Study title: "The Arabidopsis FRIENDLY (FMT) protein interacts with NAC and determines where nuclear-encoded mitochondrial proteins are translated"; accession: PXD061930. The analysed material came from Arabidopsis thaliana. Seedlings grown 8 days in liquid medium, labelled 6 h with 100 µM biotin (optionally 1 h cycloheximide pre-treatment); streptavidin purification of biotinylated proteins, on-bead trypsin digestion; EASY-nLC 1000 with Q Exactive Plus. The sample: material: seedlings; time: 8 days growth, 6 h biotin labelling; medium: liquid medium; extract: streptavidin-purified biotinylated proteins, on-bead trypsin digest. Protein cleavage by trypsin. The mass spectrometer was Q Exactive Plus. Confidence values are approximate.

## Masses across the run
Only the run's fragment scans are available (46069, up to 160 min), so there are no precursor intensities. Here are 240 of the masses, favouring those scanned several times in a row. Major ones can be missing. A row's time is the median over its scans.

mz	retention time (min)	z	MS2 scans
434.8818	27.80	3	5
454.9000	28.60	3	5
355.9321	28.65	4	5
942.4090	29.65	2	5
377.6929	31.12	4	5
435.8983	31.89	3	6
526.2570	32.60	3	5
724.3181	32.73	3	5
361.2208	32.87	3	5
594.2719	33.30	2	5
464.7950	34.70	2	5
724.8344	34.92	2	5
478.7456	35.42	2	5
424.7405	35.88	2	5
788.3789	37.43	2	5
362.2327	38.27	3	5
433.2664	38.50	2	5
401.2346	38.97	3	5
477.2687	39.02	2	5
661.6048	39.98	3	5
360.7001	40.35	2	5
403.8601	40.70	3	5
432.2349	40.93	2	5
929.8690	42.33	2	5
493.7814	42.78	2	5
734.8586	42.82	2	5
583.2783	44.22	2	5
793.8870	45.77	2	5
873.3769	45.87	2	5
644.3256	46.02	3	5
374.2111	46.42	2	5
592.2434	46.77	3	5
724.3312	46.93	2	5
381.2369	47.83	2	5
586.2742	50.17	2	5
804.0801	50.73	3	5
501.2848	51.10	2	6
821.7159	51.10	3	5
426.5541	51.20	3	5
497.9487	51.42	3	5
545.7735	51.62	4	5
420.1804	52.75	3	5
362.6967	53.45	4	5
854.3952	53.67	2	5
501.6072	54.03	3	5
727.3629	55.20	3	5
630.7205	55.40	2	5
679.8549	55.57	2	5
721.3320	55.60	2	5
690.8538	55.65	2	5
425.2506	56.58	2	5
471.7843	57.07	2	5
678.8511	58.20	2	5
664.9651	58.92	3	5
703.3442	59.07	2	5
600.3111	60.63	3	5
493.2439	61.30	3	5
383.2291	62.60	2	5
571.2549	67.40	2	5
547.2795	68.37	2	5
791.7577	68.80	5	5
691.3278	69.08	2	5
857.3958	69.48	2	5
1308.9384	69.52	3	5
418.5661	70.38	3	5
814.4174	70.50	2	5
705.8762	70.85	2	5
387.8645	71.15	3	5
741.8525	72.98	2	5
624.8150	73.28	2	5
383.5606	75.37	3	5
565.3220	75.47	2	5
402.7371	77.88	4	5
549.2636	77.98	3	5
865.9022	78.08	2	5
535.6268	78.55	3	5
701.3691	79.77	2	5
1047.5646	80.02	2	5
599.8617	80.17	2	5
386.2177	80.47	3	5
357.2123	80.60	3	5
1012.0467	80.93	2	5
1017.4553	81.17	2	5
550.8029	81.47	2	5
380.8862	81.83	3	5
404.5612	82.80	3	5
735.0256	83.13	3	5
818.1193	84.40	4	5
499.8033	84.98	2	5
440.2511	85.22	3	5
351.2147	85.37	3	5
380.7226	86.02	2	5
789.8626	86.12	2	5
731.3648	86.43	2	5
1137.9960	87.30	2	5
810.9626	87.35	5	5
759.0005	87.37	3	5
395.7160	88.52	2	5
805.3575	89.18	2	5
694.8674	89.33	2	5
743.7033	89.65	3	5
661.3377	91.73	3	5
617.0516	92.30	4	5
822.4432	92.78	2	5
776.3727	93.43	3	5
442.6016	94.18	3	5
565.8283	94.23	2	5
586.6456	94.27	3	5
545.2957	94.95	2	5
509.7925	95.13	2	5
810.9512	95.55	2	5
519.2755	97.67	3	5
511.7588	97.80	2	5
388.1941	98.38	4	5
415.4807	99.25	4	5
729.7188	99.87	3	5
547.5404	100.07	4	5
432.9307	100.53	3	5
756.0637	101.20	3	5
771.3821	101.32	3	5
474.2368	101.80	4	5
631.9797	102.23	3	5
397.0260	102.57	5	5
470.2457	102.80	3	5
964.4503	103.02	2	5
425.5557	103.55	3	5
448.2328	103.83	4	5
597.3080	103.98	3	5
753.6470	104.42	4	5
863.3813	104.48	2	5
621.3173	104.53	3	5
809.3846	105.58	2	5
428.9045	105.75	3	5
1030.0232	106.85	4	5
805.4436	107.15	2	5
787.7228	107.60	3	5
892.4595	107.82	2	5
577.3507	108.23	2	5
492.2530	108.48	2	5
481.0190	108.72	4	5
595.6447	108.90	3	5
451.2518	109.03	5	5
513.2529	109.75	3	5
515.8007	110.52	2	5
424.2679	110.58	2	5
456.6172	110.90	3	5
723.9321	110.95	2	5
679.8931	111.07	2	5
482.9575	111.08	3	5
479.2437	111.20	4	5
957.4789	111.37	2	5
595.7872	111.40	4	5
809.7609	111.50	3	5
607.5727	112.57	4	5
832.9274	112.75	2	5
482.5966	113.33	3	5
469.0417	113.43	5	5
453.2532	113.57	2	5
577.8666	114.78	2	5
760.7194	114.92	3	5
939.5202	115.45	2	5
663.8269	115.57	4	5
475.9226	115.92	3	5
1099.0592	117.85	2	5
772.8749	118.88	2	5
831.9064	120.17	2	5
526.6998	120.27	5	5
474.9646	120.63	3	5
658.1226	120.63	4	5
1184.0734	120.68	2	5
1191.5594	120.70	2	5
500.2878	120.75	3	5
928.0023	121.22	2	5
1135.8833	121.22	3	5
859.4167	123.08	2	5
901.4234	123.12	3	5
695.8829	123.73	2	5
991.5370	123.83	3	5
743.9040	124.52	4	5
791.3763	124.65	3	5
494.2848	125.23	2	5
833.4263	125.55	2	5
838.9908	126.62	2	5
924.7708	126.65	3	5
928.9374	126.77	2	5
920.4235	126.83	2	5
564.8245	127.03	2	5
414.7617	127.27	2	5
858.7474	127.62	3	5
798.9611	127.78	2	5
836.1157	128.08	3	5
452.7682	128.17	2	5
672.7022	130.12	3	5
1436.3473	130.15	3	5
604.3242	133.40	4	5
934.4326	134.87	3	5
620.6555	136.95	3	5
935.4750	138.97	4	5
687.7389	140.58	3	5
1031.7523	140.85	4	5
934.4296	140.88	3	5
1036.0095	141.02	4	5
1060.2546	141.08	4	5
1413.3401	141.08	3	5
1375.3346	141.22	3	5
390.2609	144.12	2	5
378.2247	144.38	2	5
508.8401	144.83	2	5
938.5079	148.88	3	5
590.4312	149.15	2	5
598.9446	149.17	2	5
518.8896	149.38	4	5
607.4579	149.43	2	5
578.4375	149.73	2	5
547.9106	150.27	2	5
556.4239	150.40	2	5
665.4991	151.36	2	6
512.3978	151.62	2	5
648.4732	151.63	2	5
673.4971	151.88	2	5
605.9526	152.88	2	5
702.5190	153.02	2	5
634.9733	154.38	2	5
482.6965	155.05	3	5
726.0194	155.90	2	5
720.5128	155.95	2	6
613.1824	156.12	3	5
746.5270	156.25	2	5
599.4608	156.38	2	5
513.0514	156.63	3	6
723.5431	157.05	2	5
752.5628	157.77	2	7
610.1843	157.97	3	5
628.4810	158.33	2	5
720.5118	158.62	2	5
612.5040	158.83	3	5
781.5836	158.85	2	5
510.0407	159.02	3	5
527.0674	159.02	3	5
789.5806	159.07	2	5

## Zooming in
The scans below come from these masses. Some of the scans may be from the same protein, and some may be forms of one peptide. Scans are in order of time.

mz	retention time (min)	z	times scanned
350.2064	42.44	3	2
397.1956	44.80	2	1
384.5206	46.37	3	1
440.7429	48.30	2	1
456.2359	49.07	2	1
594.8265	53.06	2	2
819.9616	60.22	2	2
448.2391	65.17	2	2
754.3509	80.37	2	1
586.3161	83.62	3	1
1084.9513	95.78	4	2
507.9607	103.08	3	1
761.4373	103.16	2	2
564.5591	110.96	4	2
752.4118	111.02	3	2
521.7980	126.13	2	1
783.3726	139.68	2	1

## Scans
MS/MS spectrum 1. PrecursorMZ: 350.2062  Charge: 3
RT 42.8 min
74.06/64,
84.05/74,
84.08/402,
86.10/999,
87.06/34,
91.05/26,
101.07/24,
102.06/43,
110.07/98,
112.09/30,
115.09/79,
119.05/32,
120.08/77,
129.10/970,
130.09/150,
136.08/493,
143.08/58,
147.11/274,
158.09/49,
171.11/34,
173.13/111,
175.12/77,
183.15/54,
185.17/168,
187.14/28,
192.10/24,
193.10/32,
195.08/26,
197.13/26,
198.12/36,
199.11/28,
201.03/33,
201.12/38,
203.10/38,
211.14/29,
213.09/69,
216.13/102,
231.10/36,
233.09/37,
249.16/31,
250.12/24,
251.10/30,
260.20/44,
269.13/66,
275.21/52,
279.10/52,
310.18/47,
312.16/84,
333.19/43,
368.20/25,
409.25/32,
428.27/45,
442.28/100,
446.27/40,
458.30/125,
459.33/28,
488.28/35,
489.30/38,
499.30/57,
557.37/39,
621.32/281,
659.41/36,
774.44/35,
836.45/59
Fragment matches: 147.11 y1, 74.06 y1(2+), 310.18 y2, 409.25 y3, 621.32 y5, 836.45 y7, 129.10 y1-H2O, 130.09 y1-NH3, 185.17 a2, 312.16 int. PDV, 84.08 Imm-K-NH3, 86.10 Imm-L/I, 136.08 Imm-Y
Top candidate: VISKPDVYK
P(correct): 98%

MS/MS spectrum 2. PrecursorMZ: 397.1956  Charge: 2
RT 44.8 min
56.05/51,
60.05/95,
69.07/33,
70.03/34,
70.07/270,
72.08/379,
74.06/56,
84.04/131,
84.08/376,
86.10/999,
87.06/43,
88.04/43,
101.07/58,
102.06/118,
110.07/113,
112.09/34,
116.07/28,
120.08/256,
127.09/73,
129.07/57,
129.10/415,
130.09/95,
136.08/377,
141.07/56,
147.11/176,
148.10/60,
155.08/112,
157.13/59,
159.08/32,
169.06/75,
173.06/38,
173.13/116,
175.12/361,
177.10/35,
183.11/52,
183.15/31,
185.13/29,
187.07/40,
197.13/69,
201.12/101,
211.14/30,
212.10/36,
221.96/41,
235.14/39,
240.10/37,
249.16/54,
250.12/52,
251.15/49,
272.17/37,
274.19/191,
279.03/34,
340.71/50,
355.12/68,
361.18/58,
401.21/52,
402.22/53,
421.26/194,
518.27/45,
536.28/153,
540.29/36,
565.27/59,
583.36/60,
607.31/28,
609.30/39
Fragment matches: 175.12 y1, 274.19 y2, 421.26 y3, 536.28 y4, 607.31 y5, 187.07 b2, 518.27 y4-H2O, 169.06 b2-H2O, 240.10 b3-H2O, 355.12 b4-H2O, 102.06 a1, 159.08 a2, 72.08 Imm-V, 84.04 Imm-E-H2O, 88.04 Imm-D, 112.09 Imm-R-NH3, 120.08 Imm-F
Top candidate: EGADFVR
P(correct): 99%

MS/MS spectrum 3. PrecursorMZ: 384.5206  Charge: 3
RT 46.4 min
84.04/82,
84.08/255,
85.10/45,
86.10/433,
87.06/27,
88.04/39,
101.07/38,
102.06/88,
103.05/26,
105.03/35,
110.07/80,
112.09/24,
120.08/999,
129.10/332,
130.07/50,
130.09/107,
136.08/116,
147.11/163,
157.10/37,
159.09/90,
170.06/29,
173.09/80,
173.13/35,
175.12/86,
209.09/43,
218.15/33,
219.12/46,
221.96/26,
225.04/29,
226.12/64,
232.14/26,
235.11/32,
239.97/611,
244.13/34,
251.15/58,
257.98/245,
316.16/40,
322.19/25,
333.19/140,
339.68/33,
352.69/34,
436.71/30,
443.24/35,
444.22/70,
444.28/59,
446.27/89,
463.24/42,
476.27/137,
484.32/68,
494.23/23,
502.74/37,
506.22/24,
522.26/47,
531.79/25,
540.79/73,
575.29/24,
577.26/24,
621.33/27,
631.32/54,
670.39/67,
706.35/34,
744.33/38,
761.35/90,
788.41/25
Fragment matches: 147.11 y1, 333.19 y2, 575.29 y4, 761.35 y6, 502.74 y8(2+), 506.22 b4, 577.26 b5, 129.10 y1-H2O, 130.09 y1-NH3, 316.16 y2-NH3, 443.24 y3-H2O, 444.22 y3-NH3, 744.33 y6-NH3, 436.71 y7-NH3(2+), 494.23 y8-NH3(2+), 235.11 a2, 84.04 Imm-Q-NH3, 84.08 Imm-K-NH3, 87.06 Imm-N, 88.04 Imm-D, 101.07 Imm-Q, 120.08 Imm-F, 159.09 Imm-W
Top candidate: FDKDANQWK
P(correct): 90%
Close rivals: FDKEGNQWK (confidence 10%)
The fragments do not clearly separate these candidates.

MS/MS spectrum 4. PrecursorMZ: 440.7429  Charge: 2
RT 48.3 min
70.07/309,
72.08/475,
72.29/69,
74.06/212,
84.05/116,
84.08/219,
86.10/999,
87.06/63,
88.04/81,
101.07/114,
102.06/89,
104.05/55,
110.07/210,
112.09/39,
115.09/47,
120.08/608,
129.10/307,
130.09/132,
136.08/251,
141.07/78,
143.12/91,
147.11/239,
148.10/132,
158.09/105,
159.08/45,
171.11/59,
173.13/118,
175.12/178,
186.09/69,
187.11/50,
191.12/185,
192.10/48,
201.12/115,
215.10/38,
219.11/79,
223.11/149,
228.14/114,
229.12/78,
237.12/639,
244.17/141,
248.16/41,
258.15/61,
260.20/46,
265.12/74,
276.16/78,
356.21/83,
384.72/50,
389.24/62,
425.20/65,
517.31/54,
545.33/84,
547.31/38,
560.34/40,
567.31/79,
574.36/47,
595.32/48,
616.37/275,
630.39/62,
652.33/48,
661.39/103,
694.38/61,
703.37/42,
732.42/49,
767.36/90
Fragment matches: 147.11 y1, 276.16 y2, 389.24 y3, 545.33 y5, 616.37 y6, 265.12 b2, 129.10 y1-H2O, 130.09 y1-NH3, 258.15 y2-H2O, 74.06 a1, 237.12 a2, 228.14 int. AGV, 72.08 Imm-V, 84.05 Imm-E-H2O, 84.08 Imm-K-NH3, 86.10 Imm-L/I, 102.06 Imm-E, 136.08 Imm-Y
Top candidate: TYAGVIEK
P(correct): 99%

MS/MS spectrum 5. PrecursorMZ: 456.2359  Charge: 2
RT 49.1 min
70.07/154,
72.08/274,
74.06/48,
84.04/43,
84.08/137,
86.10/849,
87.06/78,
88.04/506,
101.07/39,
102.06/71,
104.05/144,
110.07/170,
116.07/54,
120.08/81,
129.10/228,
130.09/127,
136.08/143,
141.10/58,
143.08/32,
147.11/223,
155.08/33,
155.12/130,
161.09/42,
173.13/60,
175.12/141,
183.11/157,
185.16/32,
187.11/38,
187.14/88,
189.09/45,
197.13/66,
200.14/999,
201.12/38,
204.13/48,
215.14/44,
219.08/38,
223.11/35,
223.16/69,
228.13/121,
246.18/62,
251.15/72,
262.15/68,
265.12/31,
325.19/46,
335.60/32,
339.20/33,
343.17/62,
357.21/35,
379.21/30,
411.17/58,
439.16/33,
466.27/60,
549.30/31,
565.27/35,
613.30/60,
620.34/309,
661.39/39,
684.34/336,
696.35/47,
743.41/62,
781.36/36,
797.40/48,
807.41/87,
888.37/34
Fragment matches: 147.11 y1, 246.18 y2, 466.27 y4, 613.30 y5, 684.34 y6, 228.13 b2, 129.10 y1-H2O, 130.09 y1-NH3, 549.30 y5-CH4SO, 620.34 y6-CH4SO, 87.06 a1, 200.14 a2, 219.08 int. AM(ox), 439.16 int. AM(ox)GY, 72.08 Imm-V, 84.08 Imm-K-NH3, 86.10 Imm-L/I, 104.05 Imm-M, 136.08 Imm-Y
Top candidate: NIAM(ox)GYVK
P(correct): 99%

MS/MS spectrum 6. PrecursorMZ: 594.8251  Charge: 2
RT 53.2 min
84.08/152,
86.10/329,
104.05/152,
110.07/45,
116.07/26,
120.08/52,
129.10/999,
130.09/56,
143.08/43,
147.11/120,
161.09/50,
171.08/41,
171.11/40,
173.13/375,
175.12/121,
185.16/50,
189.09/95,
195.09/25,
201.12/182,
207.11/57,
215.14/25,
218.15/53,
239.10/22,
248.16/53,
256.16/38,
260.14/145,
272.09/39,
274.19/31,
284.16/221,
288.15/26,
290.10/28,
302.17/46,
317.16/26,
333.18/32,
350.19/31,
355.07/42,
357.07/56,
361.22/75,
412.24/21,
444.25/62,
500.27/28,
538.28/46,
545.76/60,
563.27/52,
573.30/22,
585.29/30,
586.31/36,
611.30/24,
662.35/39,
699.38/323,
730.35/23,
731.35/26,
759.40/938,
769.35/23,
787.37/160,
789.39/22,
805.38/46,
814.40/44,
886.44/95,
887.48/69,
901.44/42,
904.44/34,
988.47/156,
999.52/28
Fragment matches: 175.12 y1, 361.22 y3, 563.27 y5, 662.35 y6, 759.40 y7, 887.48 y8, 444.25 y8(2+), 538.28 y10(2+), 171.11 b2, 412.24 b4-H2O, 586.31 prec-NH3(2+), 284.16 int. PVS, 317.16 int. GMK, 84.08 Imm-K-NH3, 86.10 Imm-L/I, 104.05 Imm-M
Top candidate: LGMKPVSDVSR
P(correct): 99%

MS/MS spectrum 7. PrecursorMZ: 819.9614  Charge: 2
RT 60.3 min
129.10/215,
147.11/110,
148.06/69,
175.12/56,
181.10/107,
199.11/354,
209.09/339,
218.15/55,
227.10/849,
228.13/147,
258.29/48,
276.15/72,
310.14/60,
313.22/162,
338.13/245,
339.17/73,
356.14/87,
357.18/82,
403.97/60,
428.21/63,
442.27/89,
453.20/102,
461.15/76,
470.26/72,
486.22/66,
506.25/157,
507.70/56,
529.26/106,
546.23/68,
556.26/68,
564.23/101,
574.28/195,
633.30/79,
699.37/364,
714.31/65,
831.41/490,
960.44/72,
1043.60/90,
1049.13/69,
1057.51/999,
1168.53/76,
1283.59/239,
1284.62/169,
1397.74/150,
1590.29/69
Fragment matches: no ion series assigned
Top candidate: no confident match

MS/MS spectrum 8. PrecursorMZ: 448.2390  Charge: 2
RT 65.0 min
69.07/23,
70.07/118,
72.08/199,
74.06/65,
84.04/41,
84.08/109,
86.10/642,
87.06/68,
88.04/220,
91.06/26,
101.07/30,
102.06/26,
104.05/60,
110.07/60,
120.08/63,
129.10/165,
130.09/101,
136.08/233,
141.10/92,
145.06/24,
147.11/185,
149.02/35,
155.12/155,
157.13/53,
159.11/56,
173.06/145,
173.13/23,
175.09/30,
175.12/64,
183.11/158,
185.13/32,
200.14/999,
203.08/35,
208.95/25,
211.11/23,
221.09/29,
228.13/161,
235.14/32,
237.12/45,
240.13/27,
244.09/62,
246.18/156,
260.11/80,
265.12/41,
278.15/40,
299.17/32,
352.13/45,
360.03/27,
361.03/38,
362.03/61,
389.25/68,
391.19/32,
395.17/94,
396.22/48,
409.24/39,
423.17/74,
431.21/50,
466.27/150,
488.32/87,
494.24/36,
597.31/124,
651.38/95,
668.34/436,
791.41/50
Against scan 5, this peptide measures about 15.99 Da lighter. Recurring here: scan 5's b2, y1, y2 and y4. Shifted by that mass: that scan's y5 to 597.31, y6 to 668.34.
Fragment matches: 147.11 y1, 246.18 y2, 409.24 y3, 466.27 y4, 597.31 y5, 668.34 y6, 228.13 b2, 299.17 b3, 129.10 y1-H2O, 130.09 y1-NH3, 211.11 b2-NH3, 87.06 a1, 200.14 a2, 157.13 int. IA-CO, 175.09 int. AM-CO, 185.13 int. IA, 203.08 int. AM, 221.09 int. GY, 260.11 int. AMG, 352.13 int. MGY, 423.17 int. AMGY, 72.08 Imm-V, 84.08 Imm-K-NH3, 86.10 Imm-L/I, 104.05 Imm-M, 136.08 Imm-Y
Top candidate: NIAMGYVK
P(correct): 99%

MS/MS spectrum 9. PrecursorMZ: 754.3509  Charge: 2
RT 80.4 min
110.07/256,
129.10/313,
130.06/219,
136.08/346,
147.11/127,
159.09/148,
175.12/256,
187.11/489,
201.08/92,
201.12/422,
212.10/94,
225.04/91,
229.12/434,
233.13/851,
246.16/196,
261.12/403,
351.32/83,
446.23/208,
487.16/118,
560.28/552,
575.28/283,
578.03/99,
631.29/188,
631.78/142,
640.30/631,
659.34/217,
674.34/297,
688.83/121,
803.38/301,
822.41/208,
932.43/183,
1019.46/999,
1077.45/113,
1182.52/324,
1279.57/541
Fragment matches: 175.12 y1, 246.16 y2, 446.23 y4, 575.28 y5, 674.34 y6, 803.38 y7, 932.43 y8, 1019.46 y9, 1182.52 y10, 1279.57 y11, 640.30 y11(2+), 229.12 b2, 631.29 y11-H2O(2+), 631.78 y11-NH3(2+), 201.12 a2, 233.13 int. PY-CO, 261.12 int. PY, 136.08 Imm-Y
Top candidate: VEPYSEEVEEAAR
P(correct): 99%

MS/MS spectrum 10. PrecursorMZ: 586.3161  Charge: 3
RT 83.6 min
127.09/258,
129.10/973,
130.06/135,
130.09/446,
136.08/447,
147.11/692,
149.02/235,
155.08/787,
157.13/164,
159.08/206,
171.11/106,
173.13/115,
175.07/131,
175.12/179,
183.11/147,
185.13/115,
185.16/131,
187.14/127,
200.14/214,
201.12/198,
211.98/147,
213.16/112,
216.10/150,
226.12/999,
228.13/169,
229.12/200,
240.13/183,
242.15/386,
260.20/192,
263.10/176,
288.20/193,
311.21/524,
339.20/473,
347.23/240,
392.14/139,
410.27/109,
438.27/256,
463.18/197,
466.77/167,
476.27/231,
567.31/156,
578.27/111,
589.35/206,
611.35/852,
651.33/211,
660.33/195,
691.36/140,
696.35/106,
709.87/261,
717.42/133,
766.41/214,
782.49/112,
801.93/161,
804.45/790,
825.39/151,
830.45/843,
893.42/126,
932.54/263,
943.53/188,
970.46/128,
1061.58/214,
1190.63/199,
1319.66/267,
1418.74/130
Fragment matches: 147.11 y1, 260.20 y2, 347.23 y3, 476.27 y4, 589.35 y5, 717.42 y6, 804.45 y7, 932.54 y8, 466.77 y8(2+), 1061.58 y9, 1190.63 y10, 1319.66 y11, 660.33 y11(2+), 1418.74 y12, 709.87 y12(2+), 766.41 y13(2+), 801.93 y14(2+), 830.45 y15(2+), 155.08 b2, 226.12 b3, 339.20 b4, 438.27 b5, 567.31 b6, 696.35 b7, 825.39 b8, 129.10 y1-H2O, 130.09 y1-NH3, 651.33 y11-H2O(2+), 127.09 a2, 311.21 a4, 410.27 a5, 157.13 int. AI-CO, 173.13 int. SI-CO, 183.11 int. SI-H2O, 185.13 int. AI, 185.16 int. IV-CO, 201.12 int. SI, 213.16 int. IV, 216.10 int. SQ, 229.12 int. VE, 242.15 int. QI
Top candidate: PGAIVEEEKSQIESIK
P(correct): 99%

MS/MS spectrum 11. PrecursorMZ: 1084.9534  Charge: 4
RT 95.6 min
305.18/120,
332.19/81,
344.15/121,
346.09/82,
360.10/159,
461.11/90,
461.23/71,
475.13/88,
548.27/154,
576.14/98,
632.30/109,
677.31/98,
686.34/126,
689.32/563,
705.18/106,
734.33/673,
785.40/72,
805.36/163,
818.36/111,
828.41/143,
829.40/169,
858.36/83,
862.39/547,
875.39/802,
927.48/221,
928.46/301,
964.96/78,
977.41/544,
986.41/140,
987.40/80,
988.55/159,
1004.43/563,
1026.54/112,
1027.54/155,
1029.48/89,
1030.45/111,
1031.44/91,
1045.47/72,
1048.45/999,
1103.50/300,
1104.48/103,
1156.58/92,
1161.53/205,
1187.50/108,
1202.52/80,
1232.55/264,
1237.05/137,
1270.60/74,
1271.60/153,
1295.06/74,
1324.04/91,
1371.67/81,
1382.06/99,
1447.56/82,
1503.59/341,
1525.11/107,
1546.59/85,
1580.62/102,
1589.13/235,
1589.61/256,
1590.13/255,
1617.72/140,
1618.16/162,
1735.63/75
Fragment matches: 332.19 y3, 461.23 y4, 632.30 y6, 689.32 y7, 818.36 y8, 875.39 y9, 1004.43 y10, 1103.50 y11, 1232.55 y12, 829.40 b7, 928.46 b8, 1027.54 b9, 1156.58 b10, 1271.60 b11, 964.96 b17(2+), 1029.48 b18(2+), 1324.04 b23(2+), 1503.59 b26(2+), 858.36 y9-NH3, 986.41 y10-H2O, 987.40 y10-NH3, 1525.11 y28-NH3(2+), 677.31 b12-NH3(2+), 344.15 int. VED, 346.09 int. DDD, 360.10 int. EDD, 475.13 int. EDDD
Top candidate: LEKEDDVVVEDVKDGEEEDDDEDDEDVEVEGEGGNENAK
P(correct): 90%

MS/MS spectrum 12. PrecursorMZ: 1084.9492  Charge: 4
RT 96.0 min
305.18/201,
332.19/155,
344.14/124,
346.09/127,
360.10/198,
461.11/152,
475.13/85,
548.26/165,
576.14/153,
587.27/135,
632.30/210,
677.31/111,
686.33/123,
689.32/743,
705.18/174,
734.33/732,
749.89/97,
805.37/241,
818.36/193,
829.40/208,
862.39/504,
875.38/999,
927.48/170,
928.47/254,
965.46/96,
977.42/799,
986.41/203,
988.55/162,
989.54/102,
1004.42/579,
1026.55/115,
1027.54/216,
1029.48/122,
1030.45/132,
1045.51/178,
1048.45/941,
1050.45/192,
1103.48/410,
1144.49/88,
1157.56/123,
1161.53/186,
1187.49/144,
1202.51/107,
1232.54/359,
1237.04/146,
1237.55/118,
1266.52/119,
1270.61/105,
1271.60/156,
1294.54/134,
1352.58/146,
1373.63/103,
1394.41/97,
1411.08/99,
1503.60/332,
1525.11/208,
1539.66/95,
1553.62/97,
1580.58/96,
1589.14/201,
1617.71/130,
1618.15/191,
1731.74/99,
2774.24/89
The same precursor as scan 11 and at about the same time. Recurring here: scan 11's y3, y6, y7, y8, y9, y10, y11 and y12.
Fragment matches: 332.19 y3, 632.30 y6, 689.32 y7, 818.36 y8, 875.38 y9, 1004.42 y10, 1103.48 y11, 1232.54 y12, 829.40 b7, 928.47 b8, 1027.54 b9, 1271.60 b11, 749.89 b13(2+), 1029.48 b18(2+), 1144.49 b20(2+), 1266.52 b22(2+), 1503.60 b26(2+), 1731.74 b30(2+), 986.41 y10-H2O, 1525.11 y28-NH3(2+), 344.14 int. VED, 346.09 int. DDD, 360.10 int. EDD, 475.13 int. EDDD
Top candidate: LEKEDDVVVEDVKDGEEEDDDEDDEDVEVEGEGGNENAK
P(correct): 90%

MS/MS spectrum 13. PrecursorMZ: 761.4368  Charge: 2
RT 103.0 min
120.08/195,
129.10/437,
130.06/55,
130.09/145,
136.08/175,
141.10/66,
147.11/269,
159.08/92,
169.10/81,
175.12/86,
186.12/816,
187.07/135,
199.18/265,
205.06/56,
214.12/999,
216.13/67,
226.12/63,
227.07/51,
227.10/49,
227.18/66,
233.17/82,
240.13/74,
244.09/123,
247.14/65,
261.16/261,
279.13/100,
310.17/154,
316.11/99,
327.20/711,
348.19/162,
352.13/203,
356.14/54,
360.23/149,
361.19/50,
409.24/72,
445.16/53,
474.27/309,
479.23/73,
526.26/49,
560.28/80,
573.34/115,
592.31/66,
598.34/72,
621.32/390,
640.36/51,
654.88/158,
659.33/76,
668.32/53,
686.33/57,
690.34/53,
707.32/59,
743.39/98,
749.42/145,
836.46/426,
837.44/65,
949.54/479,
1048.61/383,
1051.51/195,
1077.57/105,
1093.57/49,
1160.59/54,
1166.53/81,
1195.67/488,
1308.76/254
Relative to scan 1, the neutral mass is about 473.26 Da heavier. Recurring here: that scan's y1, y2, y3, y5 and y7.
Fragment matches: 147.11 y1, 310.17 y2, 409.24 y3, 621.32 y5, 749.42 y6, 836.46 y7, 949.54 y8, 1048.61 y9, 1195.67 y10, 598.34 y10(2+), 1308.76 y11, 654.88 y11(2+), 214.12 b2, 327.20 b3, 474.27 b4, 573.34 b5, 129.10 y1-H2O, 130.09 y1-NH3, 186.12 a2, 216.13 int. SK, 233.17 int. LF-CO, 247.14 int. FV, 261.16 int. LF, 360.23 int. VLF, 120.08 Imm-F, 136.08 Imm-Y
Top candidate: NVLFVISKPDVYK
P(correct): 99%

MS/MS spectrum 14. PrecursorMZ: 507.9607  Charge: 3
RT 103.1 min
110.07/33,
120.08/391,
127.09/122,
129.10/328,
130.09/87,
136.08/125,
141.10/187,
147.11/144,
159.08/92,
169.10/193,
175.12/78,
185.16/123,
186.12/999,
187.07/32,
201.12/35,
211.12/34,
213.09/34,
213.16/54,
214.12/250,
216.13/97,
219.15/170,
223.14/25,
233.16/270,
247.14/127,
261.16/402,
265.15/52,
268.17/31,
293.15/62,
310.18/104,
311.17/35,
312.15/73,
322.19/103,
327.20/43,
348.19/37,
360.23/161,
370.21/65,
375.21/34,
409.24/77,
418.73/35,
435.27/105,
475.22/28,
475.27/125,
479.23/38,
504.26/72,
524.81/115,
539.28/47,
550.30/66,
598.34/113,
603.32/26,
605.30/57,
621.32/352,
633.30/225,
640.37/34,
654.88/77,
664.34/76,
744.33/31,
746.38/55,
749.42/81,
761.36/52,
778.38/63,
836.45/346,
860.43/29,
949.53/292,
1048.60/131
The same neutral mass as scan 13, at another charge and at about the same time. Shared peaks include that scan's y3, y5, y6, y7, y8, y9, y10(2+) and y11(2+).
Fragment matches: 147.11 y1, 310.18 y2, 409.24 y3, 621.32 y5, 311.17 y5(2+), 749.42 y6, 375.21 y6(2+), 836.45 y7, 418.73 y7(2+), 949.53 y8, 475.27 y8(2+), 1048.60 y9, 524.81 y9(2+), 598.34 y10(2+), 654.88 y11(2+), 214.12 b2, 327.20 b3, 129.10 y1-H2O, 130.09 y1-NH3, 293.15 y2-NH3, 603.32 y5-H2O, 186.12 a2, 185.16 int. VL-CO, 201.12 int. IS, 213.09 int. PD, 213.16 int. VL, 216.13 int. SK, 219.15 int. FV-CO, 233.16 int. LF-CO, 247.14 int. FV, 261.16 int. LF, 312.15 int. PDV, 360.23 int. VLF, 475.22 int. PDVY, 120.08 Imm-F, 136.08 Imm-Y
Top candidate: NVLFVISKPDVYK
P(correct): 99%

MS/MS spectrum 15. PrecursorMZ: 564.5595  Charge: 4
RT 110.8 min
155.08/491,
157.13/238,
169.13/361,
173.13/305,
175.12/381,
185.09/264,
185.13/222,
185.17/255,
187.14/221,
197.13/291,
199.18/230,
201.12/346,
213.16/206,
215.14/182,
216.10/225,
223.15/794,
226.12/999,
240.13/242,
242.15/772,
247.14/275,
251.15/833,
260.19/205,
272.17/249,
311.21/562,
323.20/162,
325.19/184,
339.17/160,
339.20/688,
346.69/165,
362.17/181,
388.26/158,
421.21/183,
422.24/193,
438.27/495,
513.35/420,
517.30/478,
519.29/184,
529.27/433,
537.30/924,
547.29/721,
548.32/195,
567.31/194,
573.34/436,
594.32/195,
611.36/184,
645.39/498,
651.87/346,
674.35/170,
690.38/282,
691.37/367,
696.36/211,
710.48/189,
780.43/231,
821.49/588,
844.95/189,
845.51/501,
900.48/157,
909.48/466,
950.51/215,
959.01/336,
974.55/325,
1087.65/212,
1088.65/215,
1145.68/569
Against scan 10, this peptide measures about 498.28 Da heavier. Recurring here: scan 10's b2, b3, b4, b5, b6, b7 and y2. Moved by the same mass, divided by the ion's charge: that scan's y1 to 645.39 (y5 here), y3 to 845.51 (y7 here), y4 to 974.55 (y8 here), y5 to 1087.65 (y9 here), y11(2+) to 909.48 (y15(2+) here).
Fragment matches: 260.19 y2, 388.26 y3, 517.30 y4, 645.39 y5, 323.20 y5(2+), 845.51 y7, 974.55 y8, 1087.65 y9, 651.87 y11(2+), 780.43 y13(2+), 844.95 y14(2+), 909.48 y15(2+), 959.01 y16(2+), 155.08 b2, 226.12 b3, 339.20 b4, 438.27 b5, 567.31 b6, 696.36 b7, 900.48 y15-H2O(2+), 950.51 y16-NH3(2+), 311.21 a4, 242.15 int. GAI, 1088.65 y9 M+1
Top candidate: PGAIVEEEKSQIESIKEQLK
P(correct): 99%

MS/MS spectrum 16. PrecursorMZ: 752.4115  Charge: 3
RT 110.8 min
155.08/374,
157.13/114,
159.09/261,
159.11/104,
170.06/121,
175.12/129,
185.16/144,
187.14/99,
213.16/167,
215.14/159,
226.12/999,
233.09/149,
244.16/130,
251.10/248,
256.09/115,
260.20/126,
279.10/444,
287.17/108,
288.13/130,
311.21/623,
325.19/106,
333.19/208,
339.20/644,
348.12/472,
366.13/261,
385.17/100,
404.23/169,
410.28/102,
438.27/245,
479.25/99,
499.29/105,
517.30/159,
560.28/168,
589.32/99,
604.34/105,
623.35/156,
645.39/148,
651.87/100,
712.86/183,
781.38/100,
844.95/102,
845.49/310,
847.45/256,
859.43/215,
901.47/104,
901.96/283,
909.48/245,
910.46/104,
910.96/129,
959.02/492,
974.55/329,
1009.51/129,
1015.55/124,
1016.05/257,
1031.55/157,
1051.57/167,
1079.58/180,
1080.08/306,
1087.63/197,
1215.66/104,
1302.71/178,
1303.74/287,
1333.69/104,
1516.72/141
Same neutral mass as scan 15, in a different charge state and at about the same time. Recurring here: that scan's y4, y5, y8, y9, y11(2+), y14(2+), y15(2+) and y16(2+).
Fragment matches: 260.20 y2, 517.30 y4, 645.39 y5, 845.49 y7, 974.55 y8, 1087.63 y9, 1302.71 y11, 651.87 y11(2+), 844.95 y14(2+), 909.48 y15(2+), 959.02 y16(2+), 1015.55 y17(2+), 1079.58 y19(2+), 155.08 b2, 226.12 b3, 339.20 b4, 438.27 b5, 499.29 y4-H2O, 311.21 a4, 410.28 a5, 1016.05 y17(2+) M+1, 1080.08 y19(2+) M+1
Top candidate: PGAIVEEEKSQIESIKEQLK
P(correct): 99%

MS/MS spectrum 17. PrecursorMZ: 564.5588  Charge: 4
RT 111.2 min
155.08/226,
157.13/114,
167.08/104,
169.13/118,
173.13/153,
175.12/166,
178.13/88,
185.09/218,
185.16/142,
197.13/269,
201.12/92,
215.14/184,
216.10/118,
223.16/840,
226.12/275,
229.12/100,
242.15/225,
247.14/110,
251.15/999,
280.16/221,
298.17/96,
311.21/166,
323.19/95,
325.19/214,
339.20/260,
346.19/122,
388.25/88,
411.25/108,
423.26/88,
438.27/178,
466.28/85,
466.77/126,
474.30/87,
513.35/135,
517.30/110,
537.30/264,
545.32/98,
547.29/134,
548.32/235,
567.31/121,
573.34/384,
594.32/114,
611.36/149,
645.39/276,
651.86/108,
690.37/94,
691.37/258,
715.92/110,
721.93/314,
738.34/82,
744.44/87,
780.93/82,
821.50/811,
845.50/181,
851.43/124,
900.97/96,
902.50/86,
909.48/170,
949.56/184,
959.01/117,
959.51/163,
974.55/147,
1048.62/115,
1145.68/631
Same precursor as scan 15 and at about the same time. The peaks in common include that scan's y3, y4, y5, y7, y8, y11(2+), y15(2+) and y16(2+).
Fragment matches: 388.25 y3, 517.30 y4, 645.39 y5, 845.50 y7, 423.26 y7(2+), 974.55 y8, 651.86 y11(2+), 715.92 y12(2+), 909.48 y15(2+), 959.01 y16(2+), 155.08 b2, 226.12 b3, 339.20 b4, 438.27 b5, 567.31 b6, 900.97 y15-NH3(2+), 311.21 a4, 242.15 int. GAI, 959.51 y16(2+) M+1
Top candidate: PGAIVEEEKSQIESIKEQLK
P(correct): 99%

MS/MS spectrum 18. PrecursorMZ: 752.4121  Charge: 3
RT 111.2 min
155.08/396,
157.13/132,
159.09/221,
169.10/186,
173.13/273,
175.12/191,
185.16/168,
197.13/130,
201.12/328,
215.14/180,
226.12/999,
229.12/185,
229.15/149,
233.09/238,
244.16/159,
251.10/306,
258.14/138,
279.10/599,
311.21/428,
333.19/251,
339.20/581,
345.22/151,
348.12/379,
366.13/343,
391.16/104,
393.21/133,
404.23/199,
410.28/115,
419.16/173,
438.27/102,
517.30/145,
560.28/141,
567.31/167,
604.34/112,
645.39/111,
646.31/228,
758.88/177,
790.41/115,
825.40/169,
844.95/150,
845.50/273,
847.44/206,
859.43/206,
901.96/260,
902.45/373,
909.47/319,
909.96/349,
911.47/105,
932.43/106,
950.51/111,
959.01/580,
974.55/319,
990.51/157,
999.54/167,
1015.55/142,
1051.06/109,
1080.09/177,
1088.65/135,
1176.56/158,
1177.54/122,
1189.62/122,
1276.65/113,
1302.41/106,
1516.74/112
The same precursor as scan 16 and at about the same time. Recurring here: scan 16's y4, y5, y7, y8, y14(2+), y15(2+), y16(2+) and y17(2+).
Fragment matches: 517.30 y4, 645.39 y5, 845.50 y7, 974.55 y8, 844.95 y14(2+), 909.47 y15(2+), 959.01 y16(2+), 1015.55 y17(2+), 1051.06 y18(2+), 155.08 b2, 226.12 b3, 339.20 b4, 438.27 b5, 567.31 b6, 825.40 b8, 311.21 a4, 410.28 a5
Top candidate: PGAIVEEEKSQIESIKEQLK
P(correct): 99%

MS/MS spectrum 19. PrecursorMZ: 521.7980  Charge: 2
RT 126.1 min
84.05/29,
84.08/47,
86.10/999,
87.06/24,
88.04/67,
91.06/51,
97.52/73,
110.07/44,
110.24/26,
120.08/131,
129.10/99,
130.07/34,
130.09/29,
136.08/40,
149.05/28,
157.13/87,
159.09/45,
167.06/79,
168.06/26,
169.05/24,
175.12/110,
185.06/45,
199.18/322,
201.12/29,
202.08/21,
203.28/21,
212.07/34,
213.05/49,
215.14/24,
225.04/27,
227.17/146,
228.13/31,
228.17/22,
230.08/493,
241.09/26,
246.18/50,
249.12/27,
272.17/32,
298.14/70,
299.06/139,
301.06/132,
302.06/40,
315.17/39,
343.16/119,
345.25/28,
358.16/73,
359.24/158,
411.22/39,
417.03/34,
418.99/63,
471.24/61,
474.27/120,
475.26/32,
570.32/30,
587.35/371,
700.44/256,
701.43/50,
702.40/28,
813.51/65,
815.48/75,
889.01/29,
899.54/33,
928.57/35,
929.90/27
Fragment matches: 175.12 y1, 359.24 y3, 474.27 y4, 587.35 y5, 700.44 y6, 813.51 y7, 230.08 b2, 343.16 b3, 212.07 b2-H2O, 213.05 b2-NH3, 88.04 a1, 202.08 a2, 315.17 a3, 199.18 int. LL-CO, 227.17 int. LL, 228.13 int. NL, 86.10 Imm-L/I, 87.06 Imm-N
Top candidate: DNLLIDALR
P(correct): 99%

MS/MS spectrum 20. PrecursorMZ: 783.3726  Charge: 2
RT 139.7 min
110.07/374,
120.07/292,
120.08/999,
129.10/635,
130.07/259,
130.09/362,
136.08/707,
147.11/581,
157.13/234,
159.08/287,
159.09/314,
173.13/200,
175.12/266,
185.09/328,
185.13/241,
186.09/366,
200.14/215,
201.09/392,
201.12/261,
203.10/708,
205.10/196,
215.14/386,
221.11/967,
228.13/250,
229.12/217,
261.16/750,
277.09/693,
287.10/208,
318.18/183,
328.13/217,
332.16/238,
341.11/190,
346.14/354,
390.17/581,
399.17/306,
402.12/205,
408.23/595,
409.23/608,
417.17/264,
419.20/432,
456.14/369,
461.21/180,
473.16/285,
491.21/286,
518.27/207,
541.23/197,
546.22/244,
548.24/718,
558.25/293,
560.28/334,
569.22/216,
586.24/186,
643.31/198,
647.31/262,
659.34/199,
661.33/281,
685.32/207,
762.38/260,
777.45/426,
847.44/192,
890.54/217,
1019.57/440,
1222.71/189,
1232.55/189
Fragment matches: 120.07 y1, 221.11 y2, 186.09 b2, 473.16 b5, 586.24 b6, 685.32 b7, 1232.55 b12, 203.10 y2-H2O, 341.11 b4-NH3, 456.14 b5-NH3, 569.22 b6-NH3, 558.25 a6
Top candidate: ANDGDIVSAIM(ox)ELTT
P(correct): 99%

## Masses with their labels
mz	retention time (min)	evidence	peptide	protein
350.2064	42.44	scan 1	VISKPDVYK	At1g33040
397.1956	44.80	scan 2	EGADFVR	RGP2 (or a close relative)
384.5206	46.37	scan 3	FDKDANQWK	RANBP1A
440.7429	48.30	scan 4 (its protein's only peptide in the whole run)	TYAGVIEK	MEE13 (rests on one peptide)
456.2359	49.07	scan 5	NIAM(ox)GYVK	GDCST
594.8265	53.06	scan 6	LGMKPVSDVSR	At1g33040
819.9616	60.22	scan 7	not assigned	-
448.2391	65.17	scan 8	NIAMGYVK	GDCST
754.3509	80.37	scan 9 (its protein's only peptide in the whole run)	VEPYSEEVEEAAR	tRNA (guanine(10)-N(2))-methyltransferase (A0A5S9XFT6) (rests on one peptide)
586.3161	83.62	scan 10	PGAIVEEEKSQIESIK	At1g33040
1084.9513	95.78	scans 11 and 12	LEKEDDVVVEDVKDGEEEDDDEDDEDVEVEGEGGNENAK	At1g33040
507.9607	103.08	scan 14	NVLFVISKPDVYK	At1g33040
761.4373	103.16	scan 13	NVLFVISKPDVYK	At1g33040
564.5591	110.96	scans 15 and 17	PGAIVEEEKSQIESIKEQLK	At1g33040
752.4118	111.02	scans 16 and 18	PGAIVEEEKSQIESIKEQLK	At1g33040
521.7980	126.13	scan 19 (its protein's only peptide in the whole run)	DNLLIDALR	VOZ2 (rests on one peptide)
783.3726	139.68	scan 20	ANDGDIVSAIM(ox)ELTT	At1g33040

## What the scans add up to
- Scans 1, 6, 10, 11, 12, 13, 14, 15, 16, 17, 18 and 20: 7 peptides of Nascent polypeptide-associated complex subunit alpha-like protein 5 (At1g33040, Q8LGC6). These scans cover residues 2-60, 75-85, 93-105 and 195-209 of its 209 residues.